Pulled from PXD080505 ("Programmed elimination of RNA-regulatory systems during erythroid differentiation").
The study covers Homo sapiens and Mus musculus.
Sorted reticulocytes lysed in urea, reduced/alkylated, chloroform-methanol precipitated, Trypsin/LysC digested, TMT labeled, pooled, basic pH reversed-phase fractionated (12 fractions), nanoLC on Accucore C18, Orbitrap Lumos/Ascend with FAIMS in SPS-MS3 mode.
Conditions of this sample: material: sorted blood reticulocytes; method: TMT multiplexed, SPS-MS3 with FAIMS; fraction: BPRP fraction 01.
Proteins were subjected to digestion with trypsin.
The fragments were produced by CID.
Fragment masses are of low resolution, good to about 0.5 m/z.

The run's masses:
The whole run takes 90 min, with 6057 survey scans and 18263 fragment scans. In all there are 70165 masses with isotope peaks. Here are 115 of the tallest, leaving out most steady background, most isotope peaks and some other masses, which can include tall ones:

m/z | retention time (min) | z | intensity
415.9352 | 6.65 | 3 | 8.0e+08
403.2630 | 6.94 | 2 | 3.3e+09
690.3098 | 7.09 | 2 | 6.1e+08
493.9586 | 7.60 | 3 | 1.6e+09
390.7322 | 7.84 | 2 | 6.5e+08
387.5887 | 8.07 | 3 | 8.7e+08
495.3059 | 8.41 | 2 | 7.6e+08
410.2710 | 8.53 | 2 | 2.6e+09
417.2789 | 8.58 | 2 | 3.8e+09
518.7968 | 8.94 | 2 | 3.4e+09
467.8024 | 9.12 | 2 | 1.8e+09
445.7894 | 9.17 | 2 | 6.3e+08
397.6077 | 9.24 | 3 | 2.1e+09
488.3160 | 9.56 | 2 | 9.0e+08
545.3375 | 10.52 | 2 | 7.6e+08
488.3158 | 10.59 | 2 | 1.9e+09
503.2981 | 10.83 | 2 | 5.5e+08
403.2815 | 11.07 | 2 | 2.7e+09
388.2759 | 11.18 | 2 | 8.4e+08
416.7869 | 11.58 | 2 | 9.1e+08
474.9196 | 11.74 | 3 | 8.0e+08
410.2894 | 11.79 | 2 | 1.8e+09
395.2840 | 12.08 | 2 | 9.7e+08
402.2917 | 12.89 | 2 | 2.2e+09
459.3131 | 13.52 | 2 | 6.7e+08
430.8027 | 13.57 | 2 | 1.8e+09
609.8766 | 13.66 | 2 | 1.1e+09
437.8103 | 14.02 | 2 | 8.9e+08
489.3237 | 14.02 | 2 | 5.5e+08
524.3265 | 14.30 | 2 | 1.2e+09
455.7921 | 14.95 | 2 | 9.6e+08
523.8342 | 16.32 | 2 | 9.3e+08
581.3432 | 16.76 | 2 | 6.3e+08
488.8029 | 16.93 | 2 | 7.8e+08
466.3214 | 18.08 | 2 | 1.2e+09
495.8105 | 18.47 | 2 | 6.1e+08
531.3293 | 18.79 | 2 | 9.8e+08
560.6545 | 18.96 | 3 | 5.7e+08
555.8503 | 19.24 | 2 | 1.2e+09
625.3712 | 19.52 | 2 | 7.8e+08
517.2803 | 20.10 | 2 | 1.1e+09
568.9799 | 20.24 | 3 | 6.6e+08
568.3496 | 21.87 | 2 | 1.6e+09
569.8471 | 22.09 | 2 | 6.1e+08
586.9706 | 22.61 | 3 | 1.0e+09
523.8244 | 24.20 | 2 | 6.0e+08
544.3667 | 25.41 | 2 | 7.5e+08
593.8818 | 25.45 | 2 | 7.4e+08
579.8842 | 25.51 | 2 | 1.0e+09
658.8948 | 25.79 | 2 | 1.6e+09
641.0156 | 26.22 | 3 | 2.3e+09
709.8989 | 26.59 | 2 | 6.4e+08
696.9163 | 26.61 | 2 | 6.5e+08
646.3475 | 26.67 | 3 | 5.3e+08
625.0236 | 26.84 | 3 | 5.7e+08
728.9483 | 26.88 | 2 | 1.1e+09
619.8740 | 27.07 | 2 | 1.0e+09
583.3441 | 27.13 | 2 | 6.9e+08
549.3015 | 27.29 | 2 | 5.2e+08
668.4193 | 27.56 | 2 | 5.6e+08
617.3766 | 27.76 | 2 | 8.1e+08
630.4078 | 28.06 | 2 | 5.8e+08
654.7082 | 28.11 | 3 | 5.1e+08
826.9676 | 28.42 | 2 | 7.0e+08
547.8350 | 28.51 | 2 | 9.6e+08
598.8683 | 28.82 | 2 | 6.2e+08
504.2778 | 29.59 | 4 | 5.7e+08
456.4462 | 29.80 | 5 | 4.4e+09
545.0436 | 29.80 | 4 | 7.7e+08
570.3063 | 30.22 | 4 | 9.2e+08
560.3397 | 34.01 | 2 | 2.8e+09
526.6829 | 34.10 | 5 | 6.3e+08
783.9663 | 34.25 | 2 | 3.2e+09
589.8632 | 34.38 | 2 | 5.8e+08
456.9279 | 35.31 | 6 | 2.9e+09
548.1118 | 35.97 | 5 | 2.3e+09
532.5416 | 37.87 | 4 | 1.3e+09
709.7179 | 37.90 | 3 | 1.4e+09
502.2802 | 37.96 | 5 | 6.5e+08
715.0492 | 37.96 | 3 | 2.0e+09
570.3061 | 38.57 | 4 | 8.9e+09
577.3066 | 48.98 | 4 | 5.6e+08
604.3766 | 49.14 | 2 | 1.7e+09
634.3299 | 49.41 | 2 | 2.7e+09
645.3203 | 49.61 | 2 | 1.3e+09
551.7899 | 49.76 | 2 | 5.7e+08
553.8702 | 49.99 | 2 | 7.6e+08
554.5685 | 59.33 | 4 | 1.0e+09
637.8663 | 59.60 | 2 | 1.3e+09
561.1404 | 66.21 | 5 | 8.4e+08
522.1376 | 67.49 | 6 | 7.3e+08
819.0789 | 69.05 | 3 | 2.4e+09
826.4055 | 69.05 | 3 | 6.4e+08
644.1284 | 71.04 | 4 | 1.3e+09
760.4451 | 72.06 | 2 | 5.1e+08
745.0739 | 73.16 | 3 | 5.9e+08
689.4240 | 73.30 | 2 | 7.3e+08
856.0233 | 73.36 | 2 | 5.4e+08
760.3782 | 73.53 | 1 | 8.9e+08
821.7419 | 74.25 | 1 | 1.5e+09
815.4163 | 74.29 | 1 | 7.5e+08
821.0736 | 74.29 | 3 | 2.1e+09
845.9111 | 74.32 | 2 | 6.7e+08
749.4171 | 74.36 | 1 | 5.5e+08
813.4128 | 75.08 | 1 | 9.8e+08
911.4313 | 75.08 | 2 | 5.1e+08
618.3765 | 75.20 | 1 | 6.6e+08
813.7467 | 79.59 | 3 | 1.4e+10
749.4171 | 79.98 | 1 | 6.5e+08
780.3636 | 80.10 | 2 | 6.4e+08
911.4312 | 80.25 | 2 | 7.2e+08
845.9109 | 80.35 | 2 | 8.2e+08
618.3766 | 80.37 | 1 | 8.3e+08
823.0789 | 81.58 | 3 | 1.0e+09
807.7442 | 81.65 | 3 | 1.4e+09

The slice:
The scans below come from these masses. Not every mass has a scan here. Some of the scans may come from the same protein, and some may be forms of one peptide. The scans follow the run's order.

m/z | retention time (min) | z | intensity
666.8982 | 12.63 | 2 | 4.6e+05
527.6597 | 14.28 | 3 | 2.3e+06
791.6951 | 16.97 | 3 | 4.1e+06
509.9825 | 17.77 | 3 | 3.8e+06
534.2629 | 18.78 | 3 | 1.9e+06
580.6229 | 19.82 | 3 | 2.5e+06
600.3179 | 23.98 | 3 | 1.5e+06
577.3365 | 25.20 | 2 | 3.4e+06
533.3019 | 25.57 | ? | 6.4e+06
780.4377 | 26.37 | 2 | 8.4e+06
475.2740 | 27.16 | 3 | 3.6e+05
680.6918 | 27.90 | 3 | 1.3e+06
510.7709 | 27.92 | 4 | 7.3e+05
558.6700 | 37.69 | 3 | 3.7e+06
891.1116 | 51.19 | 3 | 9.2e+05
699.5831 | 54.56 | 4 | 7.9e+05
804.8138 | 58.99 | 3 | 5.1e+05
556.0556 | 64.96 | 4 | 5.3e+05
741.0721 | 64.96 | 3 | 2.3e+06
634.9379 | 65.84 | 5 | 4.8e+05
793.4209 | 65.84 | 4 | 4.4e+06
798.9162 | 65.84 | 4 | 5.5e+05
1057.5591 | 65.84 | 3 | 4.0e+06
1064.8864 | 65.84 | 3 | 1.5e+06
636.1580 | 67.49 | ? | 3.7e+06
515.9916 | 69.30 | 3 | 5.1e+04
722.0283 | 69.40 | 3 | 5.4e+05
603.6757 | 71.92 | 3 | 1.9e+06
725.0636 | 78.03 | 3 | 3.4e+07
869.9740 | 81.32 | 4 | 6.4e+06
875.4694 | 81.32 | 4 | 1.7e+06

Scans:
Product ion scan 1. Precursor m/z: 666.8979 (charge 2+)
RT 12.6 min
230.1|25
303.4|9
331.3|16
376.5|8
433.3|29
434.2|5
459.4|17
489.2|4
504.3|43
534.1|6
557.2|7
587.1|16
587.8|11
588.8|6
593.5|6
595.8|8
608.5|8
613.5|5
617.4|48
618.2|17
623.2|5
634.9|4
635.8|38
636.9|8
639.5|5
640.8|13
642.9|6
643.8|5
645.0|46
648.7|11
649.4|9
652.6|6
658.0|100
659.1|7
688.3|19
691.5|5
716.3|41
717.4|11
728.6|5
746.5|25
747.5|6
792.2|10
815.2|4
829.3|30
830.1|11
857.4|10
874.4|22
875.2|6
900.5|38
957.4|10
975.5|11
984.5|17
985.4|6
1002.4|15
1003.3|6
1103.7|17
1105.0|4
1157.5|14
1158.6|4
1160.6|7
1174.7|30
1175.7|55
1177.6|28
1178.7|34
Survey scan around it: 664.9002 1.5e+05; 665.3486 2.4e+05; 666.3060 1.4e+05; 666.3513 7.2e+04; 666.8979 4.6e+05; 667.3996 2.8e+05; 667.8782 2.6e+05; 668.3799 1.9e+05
Best candidate: [TMT6plex]-TQQEIAGK[TMT6plex], confident
Protein: Uncharacterized protein C8orf76 homolog (Q9D2X8)
Peak identities: b1+ 331.3; y1+ 376.5; y2+ 433.3; y2+ isotope 434.2; b2+ 459.4; y3+ 504.3; b3+ 587.1; y4+ 617.4; precursor-H2O++ 658.0; a4+ 688.3; b4+ 716.3; b4+ isotope 717.4; y5-H2O+ 728.6; y5+ 746.5; y5+ isotope 747.5; b5+ 829.3; b5+ isotope 830.1; y6-NH3+ 857.4; y6+ 874.4; b6+ 900.5; b7+ 957.4; y7-H2O+ 984.5; y7-H2O+ isotope 985.4; y7+ 1002.4; y7+ isotope 1003.3

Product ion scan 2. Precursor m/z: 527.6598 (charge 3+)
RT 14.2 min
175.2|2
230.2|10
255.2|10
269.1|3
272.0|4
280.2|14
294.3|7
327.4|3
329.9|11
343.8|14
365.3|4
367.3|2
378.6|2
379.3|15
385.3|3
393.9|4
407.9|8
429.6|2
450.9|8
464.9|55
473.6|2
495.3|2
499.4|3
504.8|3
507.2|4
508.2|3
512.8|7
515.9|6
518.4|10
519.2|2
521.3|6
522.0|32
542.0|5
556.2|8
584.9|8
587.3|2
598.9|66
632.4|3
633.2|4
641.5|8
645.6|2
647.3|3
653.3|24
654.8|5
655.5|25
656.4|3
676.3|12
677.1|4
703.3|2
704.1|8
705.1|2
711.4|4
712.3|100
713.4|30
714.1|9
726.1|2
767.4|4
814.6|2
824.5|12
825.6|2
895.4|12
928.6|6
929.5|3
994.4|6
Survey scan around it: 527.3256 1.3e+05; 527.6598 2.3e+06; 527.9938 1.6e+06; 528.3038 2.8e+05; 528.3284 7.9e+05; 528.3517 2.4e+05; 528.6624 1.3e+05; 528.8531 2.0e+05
Best candidate: [TMT6plex]-K[TMT6plex]VAGNPGNIPR, confident
Protein: Cytosolic phospholipase A2 gamma (Pla2g4c, Q64GA5)
Peak identities: y1+ 175.2; y2-NH3+ 255.2; y2+ 272.0; y6++ 327.4; b2++ 343.8; y3-H2O+ 367.3; b3++ 379.3; y3+ 385.3; b4++ 407.9; b5++ 464.9; y4+ 499.4; precursor-H2O+++ 522.0; b7++ 542.0; y5+ 556.2; b1+ 587.3; b8++ 598.9; y6+ 653.3; b9++ 655.5; b10++ 704.1; y7+ 767.4; b4+ 814.6; y8+ 824.5; y8+ isotope 825.6; y9+ 895.4; b5+ 928.6; b5+ isotope 929.5; y10+ 994.4

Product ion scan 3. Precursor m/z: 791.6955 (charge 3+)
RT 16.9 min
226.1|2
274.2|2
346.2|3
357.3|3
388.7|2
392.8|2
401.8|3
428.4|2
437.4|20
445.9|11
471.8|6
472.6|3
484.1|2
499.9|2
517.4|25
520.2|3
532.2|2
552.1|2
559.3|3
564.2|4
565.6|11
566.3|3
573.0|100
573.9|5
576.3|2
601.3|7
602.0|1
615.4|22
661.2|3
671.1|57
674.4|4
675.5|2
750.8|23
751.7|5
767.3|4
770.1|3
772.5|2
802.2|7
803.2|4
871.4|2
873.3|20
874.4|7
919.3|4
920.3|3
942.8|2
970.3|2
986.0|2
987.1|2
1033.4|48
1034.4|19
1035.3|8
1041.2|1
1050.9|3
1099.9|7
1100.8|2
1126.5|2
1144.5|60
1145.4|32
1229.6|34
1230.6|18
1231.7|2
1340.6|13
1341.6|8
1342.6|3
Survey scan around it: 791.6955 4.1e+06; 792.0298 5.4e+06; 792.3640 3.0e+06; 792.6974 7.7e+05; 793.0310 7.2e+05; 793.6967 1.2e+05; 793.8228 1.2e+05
Best candidate: [TMT6plex]-AEEDQAC[Carbamidomethyl]PVPQEEEEEVR, confident
Protein: Adiponectin receptor protein 1 (Adipor1, Q91VH1)
Peak identities: y2+ 274.2; b6++ 437.4; b7++ 517.4; y4+ 532.2; b3+ 559.3; y9++ 573.0; b9++ 615.4; y5+ 661.2; y11++ 671.1; b4+ 674.4; y12++ 750.8; b6+ 873.3; b6+ isotope 874.4; y7+ 919.3; b7+ 1033.4; b7+ isotope 1034.4; b17++ 1099.9; y9+ 1144.5; y9+ isotope 1145.4; b9+ 1229.6; b9+ isotope 1230.6; y11+ 1340.6; y11+ isotope 1341.6

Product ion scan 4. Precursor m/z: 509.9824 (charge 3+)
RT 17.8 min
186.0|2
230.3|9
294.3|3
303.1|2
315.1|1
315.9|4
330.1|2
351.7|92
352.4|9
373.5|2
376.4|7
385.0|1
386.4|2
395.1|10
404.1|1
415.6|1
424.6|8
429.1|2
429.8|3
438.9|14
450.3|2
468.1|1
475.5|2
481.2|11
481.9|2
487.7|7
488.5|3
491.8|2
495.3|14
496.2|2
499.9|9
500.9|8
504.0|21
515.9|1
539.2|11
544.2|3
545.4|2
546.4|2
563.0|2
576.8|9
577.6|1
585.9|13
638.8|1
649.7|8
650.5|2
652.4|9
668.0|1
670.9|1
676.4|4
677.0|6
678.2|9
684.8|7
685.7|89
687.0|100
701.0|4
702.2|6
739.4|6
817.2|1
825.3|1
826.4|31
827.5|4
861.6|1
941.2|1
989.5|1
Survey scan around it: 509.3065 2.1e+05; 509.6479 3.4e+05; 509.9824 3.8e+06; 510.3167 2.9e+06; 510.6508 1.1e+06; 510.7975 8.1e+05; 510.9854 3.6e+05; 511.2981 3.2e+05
Best candidate: [TMT6plex]-K[TMT6plex]DSSLYK[TMT6plex], confident
Protein: HECT domain E3 ubiquitin protein ligase 4 (Hectd4, E9Q2E4)
Peak identities: b1++ 294.3; b2++ 351.7; y1+ 376.4; b3++ 395.1; b4-H2O++ 429.8; b4++ 438.9; b5++ 495.3; precursor-H2O+++ 504.0; y2+ 539.2; b6++ 576.8; y3+ 652.4; b2+ 702.2; y4+ 739.4; y5+ 826.4; y5+ isotope 827.5

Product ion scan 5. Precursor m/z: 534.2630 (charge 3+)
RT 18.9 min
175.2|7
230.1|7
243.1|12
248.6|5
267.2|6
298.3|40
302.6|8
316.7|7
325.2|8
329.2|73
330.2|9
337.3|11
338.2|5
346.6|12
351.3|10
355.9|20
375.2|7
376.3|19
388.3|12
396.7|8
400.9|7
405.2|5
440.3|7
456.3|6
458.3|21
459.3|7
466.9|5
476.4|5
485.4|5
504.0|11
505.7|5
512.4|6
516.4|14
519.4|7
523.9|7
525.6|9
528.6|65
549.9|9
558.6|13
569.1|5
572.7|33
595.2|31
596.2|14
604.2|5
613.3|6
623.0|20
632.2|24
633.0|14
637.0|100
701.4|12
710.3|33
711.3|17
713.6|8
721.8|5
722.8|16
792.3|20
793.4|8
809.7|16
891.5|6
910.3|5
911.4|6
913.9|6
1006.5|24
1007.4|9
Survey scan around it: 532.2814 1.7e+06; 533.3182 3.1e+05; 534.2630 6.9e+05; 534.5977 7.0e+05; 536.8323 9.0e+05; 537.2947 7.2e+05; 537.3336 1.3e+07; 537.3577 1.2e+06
Best candidate: [TMT6plex]-TGPFC[Carbamidomethyl]VDHEPGR, confident
Protein: E3 ubiquitin-protein ligase UBR1 (Ubr1, O70481)
Peak identities: y1+ 175.2; b3++ 243.1; y5++ 298.3; y3+ 329.2; y6-H2O++ 346.6; y6++ 355.9; b2+ 388.3; y4+ 458.3; y4+ isotope 459.3; b7++ 504.0; precursor-H2O+++ 528.6; y9-H2O++ 549.9; y9++ 558.6; b8++ 572.7; y5+ 595.2; y5+ isotope 596.2; b9++ 637.0; y6+ 710.3; y6+ isotope 711.3; b5+ 792.3; b5+ isotope 793.4; b6+ 891.5; b7+ 1006.5; b7+ isotope 1007.4

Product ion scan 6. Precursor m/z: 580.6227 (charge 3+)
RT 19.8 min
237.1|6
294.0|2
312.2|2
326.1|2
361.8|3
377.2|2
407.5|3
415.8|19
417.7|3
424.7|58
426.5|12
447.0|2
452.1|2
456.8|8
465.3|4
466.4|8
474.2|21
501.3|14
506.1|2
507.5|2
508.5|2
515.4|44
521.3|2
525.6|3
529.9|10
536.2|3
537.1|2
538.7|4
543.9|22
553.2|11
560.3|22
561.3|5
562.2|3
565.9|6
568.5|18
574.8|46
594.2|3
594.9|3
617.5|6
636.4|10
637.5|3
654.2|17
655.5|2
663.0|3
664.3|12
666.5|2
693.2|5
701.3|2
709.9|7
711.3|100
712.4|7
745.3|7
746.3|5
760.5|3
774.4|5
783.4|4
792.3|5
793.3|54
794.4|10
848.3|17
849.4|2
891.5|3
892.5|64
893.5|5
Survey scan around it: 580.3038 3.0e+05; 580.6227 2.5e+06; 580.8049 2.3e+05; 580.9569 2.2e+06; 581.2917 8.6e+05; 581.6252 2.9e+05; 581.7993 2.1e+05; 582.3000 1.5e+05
Best candidate: [TMT6plex]-FTGEEVHGTSGSFR, confident
Protein: HECT domain E3 ubiquitin protein ligase 4 (Hectd4, E9Q2E4)
Peak identities: b1+ 377.2; y8-H2O++ or y12-H2O+++ 415.8; y8++ 424.7; y9++ 474.2; b7++ 515.4; y10-H2O++ 529.9; y5-NH3+ 536.2; y10++ 538.7; b8++ 543.9; y5+ 553.2; precursor-H2O+++ 574.8; a4+ or y6-H2O+ 636.4; y6+ 654.2; b4+ 664.3; b12++ 709.9; y7+ 711.3; y7+ isotope 712.4; b13++ 783.4; b5+ 793.3; b5+ isotope 794.4; y8+ 848.3; y8+ isotope 849.4; b6+ 892.5; b6+ isotope 893.5

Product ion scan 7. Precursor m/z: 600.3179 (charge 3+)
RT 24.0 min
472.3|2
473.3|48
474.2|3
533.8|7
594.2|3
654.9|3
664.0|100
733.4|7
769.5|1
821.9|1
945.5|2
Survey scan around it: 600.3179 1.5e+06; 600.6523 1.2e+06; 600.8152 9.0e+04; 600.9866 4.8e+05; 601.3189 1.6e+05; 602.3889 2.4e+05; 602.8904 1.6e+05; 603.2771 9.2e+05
Best candidate: [TMT6plex]-QDPQRPDTWLASR, fairly confident
Protein: E3 ubiquitin-protein ligase TM129 (Tmem129, Q8K304)
Peak identities: b2+ or y8++ 473.3; b7++ 533.8; y11-H2O++ 654.9; y11++ 664.0; y6+ 733.4; y8+ 945.5

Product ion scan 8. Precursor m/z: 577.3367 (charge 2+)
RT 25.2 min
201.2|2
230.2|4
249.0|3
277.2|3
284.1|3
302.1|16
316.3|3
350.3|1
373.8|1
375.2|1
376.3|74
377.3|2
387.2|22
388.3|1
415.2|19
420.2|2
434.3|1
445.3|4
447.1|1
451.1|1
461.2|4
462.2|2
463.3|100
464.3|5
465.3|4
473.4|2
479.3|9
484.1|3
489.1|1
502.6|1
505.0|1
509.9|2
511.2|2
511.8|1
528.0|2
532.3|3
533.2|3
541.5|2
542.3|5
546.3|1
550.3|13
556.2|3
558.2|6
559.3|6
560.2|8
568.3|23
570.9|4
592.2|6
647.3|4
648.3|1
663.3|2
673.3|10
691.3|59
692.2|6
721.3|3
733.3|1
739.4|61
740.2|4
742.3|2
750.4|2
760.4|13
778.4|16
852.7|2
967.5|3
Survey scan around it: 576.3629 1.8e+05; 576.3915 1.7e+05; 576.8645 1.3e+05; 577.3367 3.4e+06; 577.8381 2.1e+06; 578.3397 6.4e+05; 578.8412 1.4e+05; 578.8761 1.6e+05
Best candidate: VSDIYLSK[TMT6plex], confident
Protein: HECT domain E3 ubiquitin protein ligase 4 (Hectd4, E9Q2E4)
Peak identities: b3-H2O+ 284.1; b3+ 302.1; y1+ 376.3; y1+ isotope 377.3; a4+ 387.2; b4+ 415.2; y2-H2O+ 445.3; y2+ 463.3; y2+ isotope 464.3; a5+ 550.3; y3-NH3+ 559.3; b5-H2O+ 560.2; precursor-H2O++ 568.3; a6+ 663.3; b6-H2O+ 673.3; b6+ 691.3; b6+ isotope 692.2; y4+ 739.4; y4+ isotope 740.2; a7+ 750.4; b7-H2O+ 760.4; b7+ 778.4; y6+ 967.5

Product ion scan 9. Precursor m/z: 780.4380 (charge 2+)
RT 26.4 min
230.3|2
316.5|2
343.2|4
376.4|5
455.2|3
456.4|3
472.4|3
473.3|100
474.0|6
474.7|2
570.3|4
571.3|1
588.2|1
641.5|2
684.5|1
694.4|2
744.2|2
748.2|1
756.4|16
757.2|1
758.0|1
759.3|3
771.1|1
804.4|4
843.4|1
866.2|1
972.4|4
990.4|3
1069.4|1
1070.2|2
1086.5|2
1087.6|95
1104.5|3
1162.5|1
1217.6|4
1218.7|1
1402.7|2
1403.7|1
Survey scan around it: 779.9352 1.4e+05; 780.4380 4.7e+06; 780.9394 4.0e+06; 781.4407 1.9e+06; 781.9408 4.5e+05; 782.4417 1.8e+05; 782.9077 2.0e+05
Best candidate: [TMT6plex]-IINADSEDPK[TMT6plex], confident
Protein: 26S proteasome regulatory subunit 7 (Psmc2, P46471)
Peak identities: b1+ 343.2; y1+ 376.4; y2-H2O+ 455.2; b2+ 456.4; y2+ 473.3; b4+ 641.5; b5+ 756.4; y5+ 804.4; b6+ 843.4; y7+ 990.4; y8-H2O+ 1086.5; b8+ 1087.6; y8+ 1104.5; y9+ 1217.6; y9+ isotope 1218.7

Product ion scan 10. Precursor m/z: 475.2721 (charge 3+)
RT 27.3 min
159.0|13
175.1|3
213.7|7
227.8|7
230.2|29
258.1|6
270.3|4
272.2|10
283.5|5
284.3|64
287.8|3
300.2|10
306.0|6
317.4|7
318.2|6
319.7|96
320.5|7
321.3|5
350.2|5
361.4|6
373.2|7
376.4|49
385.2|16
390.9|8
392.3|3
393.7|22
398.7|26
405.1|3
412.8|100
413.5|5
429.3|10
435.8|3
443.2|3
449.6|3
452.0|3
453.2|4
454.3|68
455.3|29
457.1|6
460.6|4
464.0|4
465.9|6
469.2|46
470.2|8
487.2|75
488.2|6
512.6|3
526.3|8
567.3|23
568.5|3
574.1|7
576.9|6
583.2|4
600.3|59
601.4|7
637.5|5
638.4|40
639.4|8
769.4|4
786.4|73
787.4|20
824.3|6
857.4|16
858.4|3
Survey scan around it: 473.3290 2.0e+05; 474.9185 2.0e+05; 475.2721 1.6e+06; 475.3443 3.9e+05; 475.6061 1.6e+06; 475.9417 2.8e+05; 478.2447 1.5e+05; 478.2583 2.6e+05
Best candidate: [TMT6plex]-SHLAWINTPR, confident
Protein: Thioredoxin-dependent peroxide reductase, mitochondrial (Prdx3, P20108)
Peak identities: imm. W 159.0; y1+ 175.1; y2+ 272.2; b3++ 284.3; b4++ 319.7; y3+ 373.2; y6++ 393.7; b5++ 412.8; y7++ 429.3; b2+ 454.3; y4+ 487.2; y4+ isotope 488.2; b7++ 526.3; b3+ 567.3; b3+ isotope 568.5; b8++ 576.9; y5+ 600.3; y5+ isotope 601.4; b4+ 638.4; b4+ isotope 639.4; y6+ 786.4; y6+ isotope 787.4; y7+ 857.4; y7+ isotope 858.4

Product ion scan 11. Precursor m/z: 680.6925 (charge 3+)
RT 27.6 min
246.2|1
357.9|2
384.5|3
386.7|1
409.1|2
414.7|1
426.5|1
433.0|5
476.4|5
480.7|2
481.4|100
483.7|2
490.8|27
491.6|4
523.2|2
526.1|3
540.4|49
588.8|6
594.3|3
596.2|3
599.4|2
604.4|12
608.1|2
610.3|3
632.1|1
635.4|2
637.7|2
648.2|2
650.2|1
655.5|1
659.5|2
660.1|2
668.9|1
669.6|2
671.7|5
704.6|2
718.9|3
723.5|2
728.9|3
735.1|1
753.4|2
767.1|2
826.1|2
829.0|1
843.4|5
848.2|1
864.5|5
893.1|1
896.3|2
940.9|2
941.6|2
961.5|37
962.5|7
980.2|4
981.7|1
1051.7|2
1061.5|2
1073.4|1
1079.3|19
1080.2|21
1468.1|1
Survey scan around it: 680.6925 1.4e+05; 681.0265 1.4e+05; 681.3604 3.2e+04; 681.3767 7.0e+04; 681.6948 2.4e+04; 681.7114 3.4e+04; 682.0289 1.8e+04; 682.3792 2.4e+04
Best candidate: [TMT6plex]-DGGPDTAHVPPYPMK[TMT6plex], confident
Protein: HECT domain E3 ubiquitin protein ligase 4 (Hectd4, E9Q2E4)
Peak identities: y5++ 433.0; y6++ 481.4; b8++ 490.8; b9++ 540.4; b10++ 588.8; y8++ 599.4; y3+ 604.4; b12++ 718.9; b7+ 843.4; y5+ 864.5; y6+ 961.5; b8+ 980.2; b9+ 1079.3

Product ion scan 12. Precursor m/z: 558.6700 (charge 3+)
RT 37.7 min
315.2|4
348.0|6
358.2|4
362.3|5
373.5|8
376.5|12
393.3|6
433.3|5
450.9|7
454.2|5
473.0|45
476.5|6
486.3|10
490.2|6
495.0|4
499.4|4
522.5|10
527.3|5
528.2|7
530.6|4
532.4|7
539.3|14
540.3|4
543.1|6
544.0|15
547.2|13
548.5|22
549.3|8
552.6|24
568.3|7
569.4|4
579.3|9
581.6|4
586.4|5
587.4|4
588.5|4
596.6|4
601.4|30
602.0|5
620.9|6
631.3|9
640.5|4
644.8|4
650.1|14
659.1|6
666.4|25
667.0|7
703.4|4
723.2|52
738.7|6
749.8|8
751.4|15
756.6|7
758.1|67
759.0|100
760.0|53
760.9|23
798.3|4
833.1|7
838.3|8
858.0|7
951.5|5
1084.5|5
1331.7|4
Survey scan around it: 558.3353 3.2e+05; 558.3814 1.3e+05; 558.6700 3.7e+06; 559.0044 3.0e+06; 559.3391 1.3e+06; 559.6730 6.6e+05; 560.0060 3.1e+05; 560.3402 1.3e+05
Best candidate: no confident match

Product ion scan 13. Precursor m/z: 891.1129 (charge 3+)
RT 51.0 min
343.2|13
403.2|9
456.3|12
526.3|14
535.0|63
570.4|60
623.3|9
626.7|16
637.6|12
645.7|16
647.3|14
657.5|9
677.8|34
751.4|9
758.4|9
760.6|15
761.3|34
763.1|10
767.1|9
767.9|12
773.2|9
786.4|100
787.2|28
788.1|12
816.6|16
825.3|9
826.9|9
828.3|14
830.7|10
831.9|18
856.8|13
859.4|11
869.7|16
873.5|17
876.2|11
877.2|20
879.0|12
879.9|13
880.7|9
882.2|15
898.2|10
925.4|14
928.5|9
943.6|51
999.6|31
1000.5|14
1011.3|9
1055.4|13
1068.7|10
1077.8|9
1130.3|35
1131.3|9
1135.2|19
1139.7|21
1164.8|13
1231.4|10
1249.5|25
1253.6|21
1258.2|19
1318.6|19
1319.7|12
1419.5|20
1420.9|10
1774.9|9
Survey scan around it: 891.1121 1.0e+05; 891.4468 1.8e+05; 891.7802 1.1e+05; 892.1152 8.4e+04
Best candidate: [TMT6plex]-IISGGEPQGALTSTMTHNEDLDR, confident
Protein: Coiled-coil domain-containing protein 93 (Ccdc93, Q7TQK5)
Peak identities: b1+ 343.2; y3+ 403.2; b2+ 456.3; b9++ 535.0; b10++ 570.4; b11++ 626.7; y5+ 647.3; b5+ 657.5; b12++ 677.8; y6+ 761.3; y13++ 767.1; b6+ 786.4; y15++ 830.7; y7+ 898.2; y17++ 943.6; y8+ 999.6; y8+ isotope 1000.5; b9+ or b19-H2O++ 1068.7; b19++ 1077.8; y9+ 1130.3; y9+ isotope 1131.3; b20++ 1135.2; b10+ 1139.7; y22++ 1164.8; y10+ 1231.4; b22++ 1249.5; y11+ 1318.6; y11+ isotope 1319.7; y12+ 1419.5

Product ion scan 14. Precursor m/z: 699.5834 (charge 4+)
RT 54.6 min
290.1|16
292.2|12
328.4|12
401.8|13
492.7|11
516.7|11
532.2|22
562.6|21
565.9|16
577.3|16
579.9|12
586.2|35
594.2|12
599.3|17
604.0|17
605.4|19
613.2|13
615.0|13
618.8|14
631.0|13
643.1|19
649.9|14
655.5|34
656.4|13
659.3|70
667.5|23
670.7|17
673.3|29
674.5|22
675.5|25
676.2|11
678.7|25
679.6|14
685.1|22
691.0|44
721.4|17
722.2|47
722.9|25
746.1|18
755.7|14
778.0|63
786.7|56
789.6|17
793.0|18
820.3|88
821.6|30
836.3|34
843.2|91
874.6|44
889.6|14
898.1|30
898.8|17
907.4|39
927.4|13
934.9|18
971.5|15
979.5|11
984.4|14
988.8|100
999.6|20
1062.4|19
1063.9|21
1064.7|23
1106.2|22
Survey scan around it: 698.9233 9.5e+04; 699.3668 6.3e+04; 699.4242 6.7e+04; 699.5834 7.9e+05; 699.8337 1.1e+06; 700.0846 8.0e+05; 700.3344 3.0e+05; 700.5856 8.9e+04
Best candidate: [TMT6plex]-DLQSFYQLQSHYEEEHLEDR, confident
Protein: Rabenosyn-5 (Rbsn, Q80Y56)
Peak identities: y2+ 290.1; y4+ 532.2; b3+ 586.2; y15+++ 659.3; b4+ 673.3; y10++ 678.7; y11++ 722.2; y12++ 786.7; b5+ 820.3; b18+++ 836.3; y13++ 843.2; b19+++ 874.6; y7+ 927.4; b13++ 934.9; y15++ 988.8; b14++ 999.6; y16++ 1062.4; b15++ 1063.9

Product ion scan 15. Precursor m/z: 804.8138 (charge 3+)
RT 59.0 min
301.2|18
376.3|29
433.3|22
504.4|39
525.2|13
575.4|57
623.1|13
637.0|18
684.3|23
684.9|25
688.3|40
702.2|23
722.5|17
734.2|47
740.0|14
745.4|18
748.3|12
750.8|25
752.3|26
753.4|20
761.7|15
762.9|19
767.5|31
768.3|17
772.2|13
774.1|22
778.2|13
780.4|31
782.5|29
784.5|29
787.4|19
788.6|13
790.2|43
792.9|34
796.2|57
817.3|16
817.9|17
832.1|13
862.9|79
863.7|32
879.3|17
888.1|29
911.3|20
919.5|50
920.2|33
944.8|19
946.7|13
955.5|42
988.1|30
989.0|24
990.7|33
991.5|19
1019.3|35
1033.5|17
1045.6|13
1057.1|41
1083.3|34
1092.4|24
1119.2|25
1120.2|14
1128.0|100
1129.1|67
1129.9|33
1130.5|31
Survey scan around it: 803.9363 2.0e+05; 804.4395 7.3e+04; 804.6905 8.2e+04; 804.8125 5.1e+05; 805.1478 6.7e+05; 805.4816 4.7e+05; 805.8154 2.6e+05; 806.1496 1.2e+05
Best candidate: [TMT6plex]-AHSIQIMK[TMT6plex]VEEIAAGK[TMT6plex], confident
Protein: Large ribosomal subunit protein eL20 (Rpl18a, P62717)
Peak identities: b1+ 301.2; y1+ 376.3; y2+ 433.3; y3+ 504.4; b3+ 525.2; y4+ 575.4; b8++ 684.9; y5+ 688.3; y9++ 702.2; b9++ 734.2; y10++ 767.5; b11++ 862.9; y12++ 888.1; b12++ 919.5; y13++ 944.8; y7+ or b13-NH3++ 946.7; b13++ 955.5; y14++ 988.1; b14++ 990.7; b15++ 1019.3; y8+ 1045.6; y15++ 1057.1

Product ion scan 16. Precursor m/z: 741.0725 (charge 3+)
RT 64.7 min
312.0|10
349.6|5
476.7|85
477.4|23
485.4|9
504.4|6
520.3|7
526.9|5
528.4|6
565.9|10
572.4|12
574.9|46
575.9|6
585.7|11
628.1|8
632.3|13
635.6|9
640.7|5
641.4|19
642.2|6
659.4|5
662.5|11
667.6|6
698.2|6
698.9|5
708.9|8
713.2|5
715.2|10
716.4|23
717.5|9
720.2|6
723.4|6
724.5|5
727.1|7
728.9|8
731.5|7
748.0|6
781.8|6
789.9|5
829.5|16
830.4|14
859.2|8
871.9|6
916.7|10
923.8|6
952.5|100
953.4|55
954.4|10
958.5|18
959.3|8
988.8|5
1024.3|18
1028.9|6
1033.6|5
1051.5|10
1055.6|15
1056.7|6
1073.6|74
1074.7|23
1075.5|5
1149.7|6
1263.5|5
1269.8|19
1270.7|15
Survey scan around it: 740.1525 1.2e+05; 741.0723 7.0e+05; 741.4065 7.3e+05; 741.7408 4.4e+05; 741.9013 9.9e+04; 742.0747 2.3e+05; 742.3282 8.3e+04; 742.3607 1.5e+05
Best candidate: [TMT6plex]-AAISSGIEDPVPTLHLTDR, confident
Protein: CCR4-NOT transcription complex subunit 3 (Cnot3, Q8K0V4)
Peak identities: y8++ 476.7; b3+ 485.4; y4+ 504.4; b9-H2O++ 528.4; y10-H2O++ 565.9; b4+ 572.4; y10++ 574.9; b10++ 585.7; y11++ 632.3; b11++ 635.6; y5+ or b5-H2O+ 641.4; b5+ 659.4; b6+ 716.4; b6+ isotope 717.5; b7+ 829.5; y8+ 952.5; y8+ isotope 953.4; b8+ 958.5; b8+ isotope 959.3; b18++ 1024.3; y9-H2O+ 1033.6; y9+ 1051.5; b9-H2O+ 1055.6; b9-H2O+ isotope 1056.7; b9+ 1073.6; b9+ isotope 1074.7; y11+ 1263.5; b11+ 1269.8; b11+ isotope 1270.7

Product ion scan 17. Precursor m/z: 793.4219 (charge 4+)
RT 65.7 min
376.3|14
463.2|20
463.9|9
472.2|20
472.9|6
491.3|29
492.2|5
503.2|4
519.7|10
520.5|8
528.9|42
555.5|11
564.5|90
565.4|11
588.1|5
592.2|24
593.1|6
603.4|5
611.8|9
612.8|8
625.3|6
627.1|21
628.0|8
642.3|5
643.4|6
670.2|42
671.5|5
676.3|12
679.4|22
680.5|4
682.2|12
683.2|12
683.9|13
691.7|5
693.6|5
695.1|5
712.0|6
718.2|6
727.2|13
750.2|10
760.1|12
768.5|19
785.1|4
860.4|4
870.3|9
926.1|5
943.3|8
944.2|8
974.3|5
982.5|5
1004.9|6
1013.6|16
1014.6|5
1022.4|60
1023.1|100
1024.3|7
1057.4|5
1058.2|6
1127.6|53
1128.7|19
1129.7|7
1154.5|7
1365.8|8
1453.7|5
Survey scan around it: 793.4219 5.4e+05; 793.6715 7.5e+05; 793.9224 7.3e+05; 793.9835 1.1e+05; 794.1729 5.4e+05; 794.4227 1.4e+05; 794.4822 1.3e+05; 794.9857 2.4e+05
Best candidate: [TMT6plex]-DASPANTGLAPPPTADQYPSVVLSTDK[TMT6plex], fairly confident
Protein: HECT domain E3 ubiquitin protein ligase 4 (Hectd4, E9Q2E4)
Peak identities: y1+ 376.3; b8++ 472.2; y2+ 491.3; y2+ isotope 492.2; b3+ 503.2; b9++ 528.9; b10++ 564.5; y3+ 592.2; y3+ isotope 593.1; y4+ 679.4; y4+ isotope 680.5; b6-NH3+ 768.5; y16++ 974.3; y17-H2O++ 1013.6; y17++ 1022.4; y18++ 1058.2; b10+ 1127.6; b10+ isotope 1128.7

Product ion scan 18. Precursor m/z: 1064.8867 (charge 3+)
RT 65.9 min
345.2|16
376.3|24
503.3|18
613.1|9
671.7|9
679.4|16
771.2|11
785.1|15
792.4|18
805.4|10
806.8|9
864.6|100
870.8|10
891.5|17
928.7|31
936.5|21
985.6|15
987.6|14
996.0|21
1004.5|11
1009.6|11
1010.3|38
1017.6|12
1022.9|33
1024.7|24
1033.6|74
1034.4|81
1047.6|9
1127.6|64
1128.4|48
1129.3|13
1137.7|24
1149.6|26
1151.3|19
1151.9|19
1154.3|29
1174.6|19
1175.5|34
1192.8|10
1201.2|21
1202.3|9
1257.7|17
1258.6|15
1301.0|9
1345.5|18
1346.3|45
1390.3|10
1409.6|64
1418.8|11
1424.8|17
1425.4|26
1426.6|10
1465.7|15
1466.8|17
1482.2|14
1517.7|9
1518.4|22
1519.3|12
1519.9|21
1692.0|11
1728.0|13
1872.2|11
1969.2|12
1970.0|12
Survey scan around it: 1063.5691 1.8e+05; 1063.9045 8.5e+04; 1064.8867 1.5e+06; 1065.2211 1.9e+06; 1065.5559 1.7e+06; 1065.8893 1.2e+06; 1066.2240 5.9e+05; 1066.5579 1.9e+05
Relative to scan 17, the neutral mass is about 21.98 Da heavier. The peaks in common include scan 17's b3+, b10+, y1+ and y4+. Shifted by that mass, divided by the ion's charge: scan 17's y17++ to 1033.6.
Best candidate: [TMT6plex]-DASPANTGLAPPPTADQYPSVVLSTDK[TMT6plex] plus a sodium ion in place of a proton (+21.982 Da), site not determined, fairly confident
Protein: HECT domain E3 ubiquitin protein ligase 4 (Hectd4, E9Q2E4)
Peak identities: b1+ 345.2; y1+ 376.3; b3+ 503.3; y4+ 679.4; y5+ 792.4; b16++ 864.6; y6+ 891.5; b17++ 928.7; y15++ 936.5; b18++ 1010.3; y17-H2O++ 1024.7; y17++ 1033.6; b10+ 1127.6; b10+ isotope 1128.4; b21++ 1151.9; y20++ 1154.3; y9+ 1174.6; b22++ 1201.2; b23++ 1257.7; b24++ 1301.0; b26++ 1409.6; b13+ 1418.8; y26++ 1424.8; y11+ 1465.7; b14+ 1519.9; b16+ 1728.0; y16+ 1969.2; y16+ isotope 1970.0

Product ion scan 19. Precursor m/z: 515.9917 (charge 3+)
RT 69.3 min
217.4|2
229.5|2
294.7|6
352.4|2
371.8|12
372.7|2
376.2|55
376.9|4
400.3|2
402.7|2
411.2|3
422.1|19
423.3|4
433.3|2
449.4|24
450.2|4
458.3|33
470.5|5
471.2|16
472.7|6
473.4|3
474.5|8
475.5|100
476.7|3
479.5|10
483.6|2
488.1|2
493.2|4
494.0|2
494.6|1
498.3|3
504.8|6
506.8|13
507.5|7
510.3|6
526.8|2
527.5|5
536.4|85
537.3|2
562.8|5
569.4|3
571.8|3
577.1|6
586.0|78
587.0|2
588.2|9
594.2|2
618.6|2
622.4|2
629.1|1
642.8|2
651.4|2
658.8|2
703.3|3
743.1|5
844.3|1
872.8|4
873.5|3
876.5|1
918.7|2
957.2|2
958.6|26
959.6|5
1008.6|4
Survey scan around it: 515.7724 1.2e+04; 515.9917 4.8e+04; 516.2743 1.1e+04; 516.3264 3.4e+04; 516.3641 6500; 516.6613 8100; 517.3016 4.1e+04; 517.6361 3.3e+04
Best candidate: [TMT6plex]-GIAGTLTDIVK[TMT6plex], confident
Protein: Integrin alpha-4 (Itga4, Q00651)
Peak identities: b6++ 371.8; y1+ 376.2; y5++ 402.7; b7++ 422.1; y2-NH3+ 458.3; b3+ 471.2; y2+ 475.5; b8++ 479.5; b9++ 536.4; b10++ 586.0; y3+ 588.2; y4+ 703.3; b8+ 958.6; b8+ isotope 959.6

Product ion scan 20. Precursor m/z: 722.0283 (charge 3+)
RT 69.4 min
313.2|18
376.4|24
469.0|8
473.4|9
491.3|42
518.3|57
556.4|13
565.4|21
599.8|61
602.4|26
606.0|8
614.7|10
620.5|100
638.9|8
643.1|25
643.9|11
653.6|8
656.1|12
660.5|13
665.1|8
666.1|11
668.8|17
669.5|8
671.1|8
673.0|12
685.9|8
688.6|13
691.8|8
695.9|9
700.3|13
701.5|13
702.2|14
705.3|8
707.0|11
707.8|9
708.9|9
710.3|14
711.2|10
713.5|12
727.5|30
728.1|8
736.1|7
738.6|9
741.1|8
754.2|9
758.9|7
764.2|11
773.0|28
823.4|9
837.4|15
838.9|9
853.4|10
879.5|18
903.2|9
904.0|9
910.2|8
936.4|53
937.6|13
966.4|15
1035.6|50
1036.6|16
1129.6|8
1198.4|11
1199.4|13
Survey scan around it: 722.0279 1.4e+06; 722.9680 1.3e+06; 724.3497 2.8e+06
Best candidate: [TMT6plex]-EMEFGIVYSC[Carbamidomethyl]VEDK[TMT6plex], confident
Protein: Inositol monophosphatase 1 (Impa1, O55023)
Peak identities: y1+ 376.4; y2+ 491.3; b7++ 518.3; y7++ 565.4; b8++ 599.8; y8++ 614.7; y3+ 620.5; y9++ 671.1; y10++ 700.3; y4-H2O+ 701.5; b11++ 773.0; b5+ 823.4; b12++ 837.4; y5+ 879.5; b6+ 936.4; b6+ isotope 937.6; y6+ 966.4; b7+ 1035.6; b7+ isotope 1036.6; y7+ 1129.6; b8+ 1198.4

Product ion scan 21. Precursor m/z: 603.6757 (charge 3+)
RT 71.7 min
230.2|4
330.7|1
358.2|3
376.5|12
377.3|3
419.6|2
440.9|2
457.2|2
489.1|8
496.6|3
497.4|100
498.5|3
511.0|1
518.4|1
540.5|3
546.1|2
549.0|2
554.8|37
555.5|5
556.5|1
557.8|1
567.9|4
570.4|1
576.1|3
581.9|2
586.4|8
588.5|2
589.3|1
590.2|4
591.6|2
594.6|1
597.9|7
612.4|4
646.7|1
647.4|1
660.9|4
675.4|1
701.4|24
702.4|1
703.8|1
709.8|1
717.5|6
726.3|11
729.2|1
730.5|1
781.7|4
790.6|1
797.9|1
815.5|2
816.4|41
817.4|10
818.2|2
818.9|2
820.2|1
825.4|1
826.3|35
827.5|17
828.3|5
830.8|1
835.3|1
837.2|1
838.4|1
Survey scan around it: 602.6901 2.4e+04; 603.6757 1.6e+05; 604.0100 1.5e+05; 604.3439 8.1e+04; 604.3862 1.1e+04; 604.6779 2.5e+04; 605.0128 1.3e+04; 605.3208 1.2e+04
Best candidate: unassigned

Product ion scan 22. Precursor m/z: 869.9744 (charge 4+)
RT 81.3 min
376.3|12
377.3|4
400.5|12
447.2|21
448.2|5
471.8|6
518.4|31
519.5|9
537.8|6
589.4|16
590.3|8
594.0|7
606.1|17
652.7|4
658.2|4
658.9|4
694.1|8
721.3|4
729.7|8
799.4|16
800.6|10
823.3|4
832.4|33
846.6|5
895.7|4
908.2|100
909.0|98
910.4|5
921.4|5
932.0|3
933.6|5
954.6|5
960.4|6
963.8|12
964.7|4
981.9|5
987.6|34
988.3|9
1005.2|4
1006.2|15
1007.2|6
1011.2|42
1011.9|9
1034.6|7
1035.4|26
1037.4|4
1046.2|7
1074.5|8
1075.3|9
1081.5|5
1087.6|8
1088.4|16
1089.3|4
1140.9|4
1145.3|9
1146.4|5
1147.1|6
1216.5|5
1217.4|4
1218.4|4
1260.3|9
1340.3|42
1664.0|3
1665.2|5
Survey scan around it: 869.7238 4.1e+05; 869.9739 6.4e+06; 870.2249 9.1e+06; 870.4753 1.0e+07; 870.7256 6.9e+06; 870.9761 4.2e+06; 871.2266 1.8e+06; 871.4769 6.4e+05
Best candidate: [TMT6plex]-AEEIVNGMIEAAK[TMT6plex]PVYTQDC[Carbamidomethyl]PLAAAK[TMT6plex], fairly confident
Protein: Alanine--tRNA ligase, cytoplasmic (Aars1, Q8BGQ7)
Peak identities: y1+ 376.3; y1+ isotope 377.3; y6++ 400.5; y2+ 447.2; y2+ isotope 448.2; y3+ 518.4; y3+ isotope 519.5; y4+ 589.4; y4+ isotope 590.3; b11++ 694.1; y6+ 799.4; y6+ isotope 800.6; y13++ 832.4; b13++ 908.2; b15++ 1006.2; y15++ 1046.2; y8+ 1074.5; y16++ 1081.5; b16++ 1087.6

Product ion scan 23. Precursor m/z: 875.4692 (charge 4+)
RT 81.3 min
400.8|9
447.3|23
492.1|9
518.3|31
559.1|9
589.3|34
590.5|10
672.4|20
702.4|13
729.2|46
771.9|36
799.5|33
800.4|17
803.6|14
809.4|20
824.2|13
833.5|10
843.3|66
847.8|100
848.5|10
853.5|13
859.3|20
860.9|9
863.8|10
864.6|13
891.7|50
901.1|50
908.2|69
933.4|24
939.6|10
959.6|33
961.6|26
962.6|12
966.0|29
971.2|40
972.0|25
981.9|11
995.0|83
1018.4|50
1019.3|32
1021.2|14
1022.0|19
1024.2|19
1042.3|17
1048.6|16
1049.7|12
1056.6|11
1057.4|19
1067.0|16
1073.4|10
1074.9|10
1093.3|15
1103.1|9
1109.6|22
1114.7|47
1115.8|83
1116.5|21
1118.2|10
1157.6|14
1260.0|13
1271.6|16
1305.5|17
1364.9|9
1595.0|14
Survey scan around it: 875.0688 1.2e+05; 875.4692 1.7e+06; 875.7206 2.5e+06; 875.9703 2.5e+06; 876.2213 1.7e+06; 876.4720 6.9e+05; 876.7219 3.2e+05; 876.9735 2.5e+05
Compared with scan 22, the neutral mass is about 21.98 Da heavier. Recurring here: that scan's b13++, y2+, y3+, y4+ and y6+. Moved by the same mass, divided by the ion's charge: scan 22's y13++ to 843.3, y15++ to 1057.4.
Best candidate: [TMT6plex]-AEEIVNGMIEAAK[TMT6plex]PVYTQDC[Carbamidomethyl]PLAAAK[TMT6plex] + a sodium ion in place of a proton (+21.982 Da) (site open), fairly confident
Protein: Alanine--tRNA ligase, cytoplasmic (Aars1, Q8BGQ7)
Peak identities: y2+ 447.3; y3+ 518.3; y4+ 589.3; y4+ isotope 590.5; b4+ 672.4; y5+ 702.4; y17+++ 771.9; y6+ 799.5; y6+ isotope 800.4; y13++ 843.3; b13++ 908.2; y7+ 959.6; y14++ 1022.0; b8-NH3+ 1056.6; y15++ 1057.4; y25+++ 1067.0; y21++ 1364.9

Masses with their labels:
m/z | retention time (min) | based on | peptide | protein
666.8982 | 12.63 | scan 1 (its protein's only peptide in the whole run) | [TMT6plex]-TQQEIAGK[TMT6plex] | Uncharacterized protein C8orf76 homolog (Q9D2X8) (rests on one peptide)
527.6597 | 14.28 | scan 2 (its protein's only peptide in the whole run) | [TMT6plex]-K[TMT6plex]VAGNPGNIPR | Pla2g4c (rests on one peptide)
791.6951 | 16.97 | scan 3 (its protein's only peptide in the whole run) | [TMT6plex]-AEEDQAC[Carbamidomethyl]PVPQEEEEEVR | Adipor1 (rests on one peptide)
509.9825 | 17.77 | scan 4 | [TMT6plex]-K[TMT6plex]DSSLYK[TMT6plex] | Hectd4
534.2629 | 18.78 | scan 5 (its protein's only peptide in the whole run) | [TMT6plex]-TGPFC[Carbamidomethyl]VDHEPGR | Ubr1 (rests on one peptide)
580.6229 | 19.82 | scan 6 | [TMT6plex]-FTGEEVHGTSGSFR | Hectd4
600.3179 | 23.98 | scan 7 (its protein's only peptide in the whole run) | [TMT6plex]-QDPQRPDTWLASR | Tmem129 (rests on one peptide)
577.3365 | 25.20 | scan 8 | VSDIYLSK[TMT6plex] | Hectd4
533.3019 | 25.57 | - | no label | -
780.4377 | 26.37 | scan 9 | [TMT6plex]-IINADSEDPK[TMT6plex] | Psmc2
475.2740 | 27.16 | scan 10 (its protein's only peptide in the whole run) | [TMT6plex]-SHLAWINTPR | Prdx3 (rests on one peptide)
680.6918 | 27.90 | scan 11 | [TMT6plex]-DGGPDTAHVPPYPMK[TMT6plex] | Hectd4
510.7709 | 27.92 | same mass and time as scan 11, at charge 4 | [TMT6plex]-DGGPDTAHVPPYPMK[TMT6plex] | Hectd4
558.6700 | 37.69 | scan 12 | no label | -
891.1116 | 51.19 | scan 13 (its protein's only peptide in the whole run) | [TMT6plex]-IISGGEPQGALTSTMTHNEDLDR | Ccdc93 (rests on one peptide)
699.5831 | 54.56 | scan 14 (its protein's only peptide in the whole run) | [TMT6plex]-DLQSFYQLQSHYEEEHLEDR | Rbsn (rests on one peptide)
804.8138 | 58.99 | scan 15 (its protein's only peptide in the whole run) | [TMT6plex]-AHSIQIMK[TMT6plex]VEEIAAGK[TMT6plex] | Rpl18a (rests on one peptide)
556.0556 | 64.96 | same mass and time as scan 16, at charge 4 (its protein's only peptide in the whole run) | [TMT6plex]-AAISSGIEDPVPTLHLTDR | Cnot3 (rests on one peptide)
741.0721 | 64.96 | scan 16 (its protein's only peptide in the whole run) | [TMT6plex]-AAISSGIEDPVPTLHLTDR | Cnot3 (rests on one peptide)
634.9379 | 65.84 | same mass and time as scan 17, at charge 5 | [TMT6plex]-DASPANTGLAPPPTADQYPSVVLSTDK[TMT6plex] | Hectd4
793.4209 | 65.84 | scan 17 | [TMT6plex]-DASPANTGLAPPPTADQYPSVVLSTDK[TMT6plex] | Hectd4
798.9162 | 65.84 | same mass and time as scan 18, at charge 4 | [TMT6plex]-DASPANTGLAPPPTADQYPSVVLSTDK[TMT6plex], carrying a sodium ion in place of a proton (+21.982 Da) at an undetermined site | Hectd4
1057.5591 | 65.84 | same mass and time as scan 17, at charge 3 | [TMT6plex]-DASPANTGLAPPPTADQYPSVVLSTDK[TMT6plex] | Hectd4
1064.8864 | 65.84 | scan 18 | [TMT6plex]-DASPANTGLAPPPTADQYPSVVLSTDK[TMT6plex] with a sodium ion in place of a proton (+21.982 Da) (unlocalised) | Hectd4
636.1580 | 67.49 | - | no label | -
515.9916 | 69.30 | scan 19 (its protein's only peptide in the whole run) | [TMT6plex]-GIAGTLTDIVK[TMT6plex] | Itga4 (rests on one peptide)
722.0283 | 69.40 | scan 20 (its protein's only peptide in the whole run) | [TMT6plex]-EMEFGIVYSC[Carbamidomethyl]VEDK[TMT6plex] | Impa1 (rests on one peptide)
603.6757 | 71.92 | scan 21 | no label | -
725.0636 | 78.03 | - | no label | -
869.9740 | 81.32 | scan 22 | [TMT6plex]-AEEIVNGMIEAAK[TMT6plex]PVYTQDC[Carbamidomethyl]PLAAAK[TMT6plex] | Aars1
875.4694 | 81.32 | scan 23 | [TMT6plex]-AEEIVNGMIEAAK[TMT6plex]PVYTQDC[Carbamidomethyl]PLAAAK[TMT6plex], carrying a sodium ion in place of a proton (+21.982 Da) at an undetermined site | Aars1

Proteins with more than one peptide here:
- Scans 4, 6, 8, 11, 17 and 18: 5 peptides of HECT domain E3 ubiquitin protein ligase 4 (Hectd4, E9Q2E4). These scans cover residues 3029-3035, 3067-3093, 3699-3706, 4062-4075 and 4351-4365 of its 4418 residues.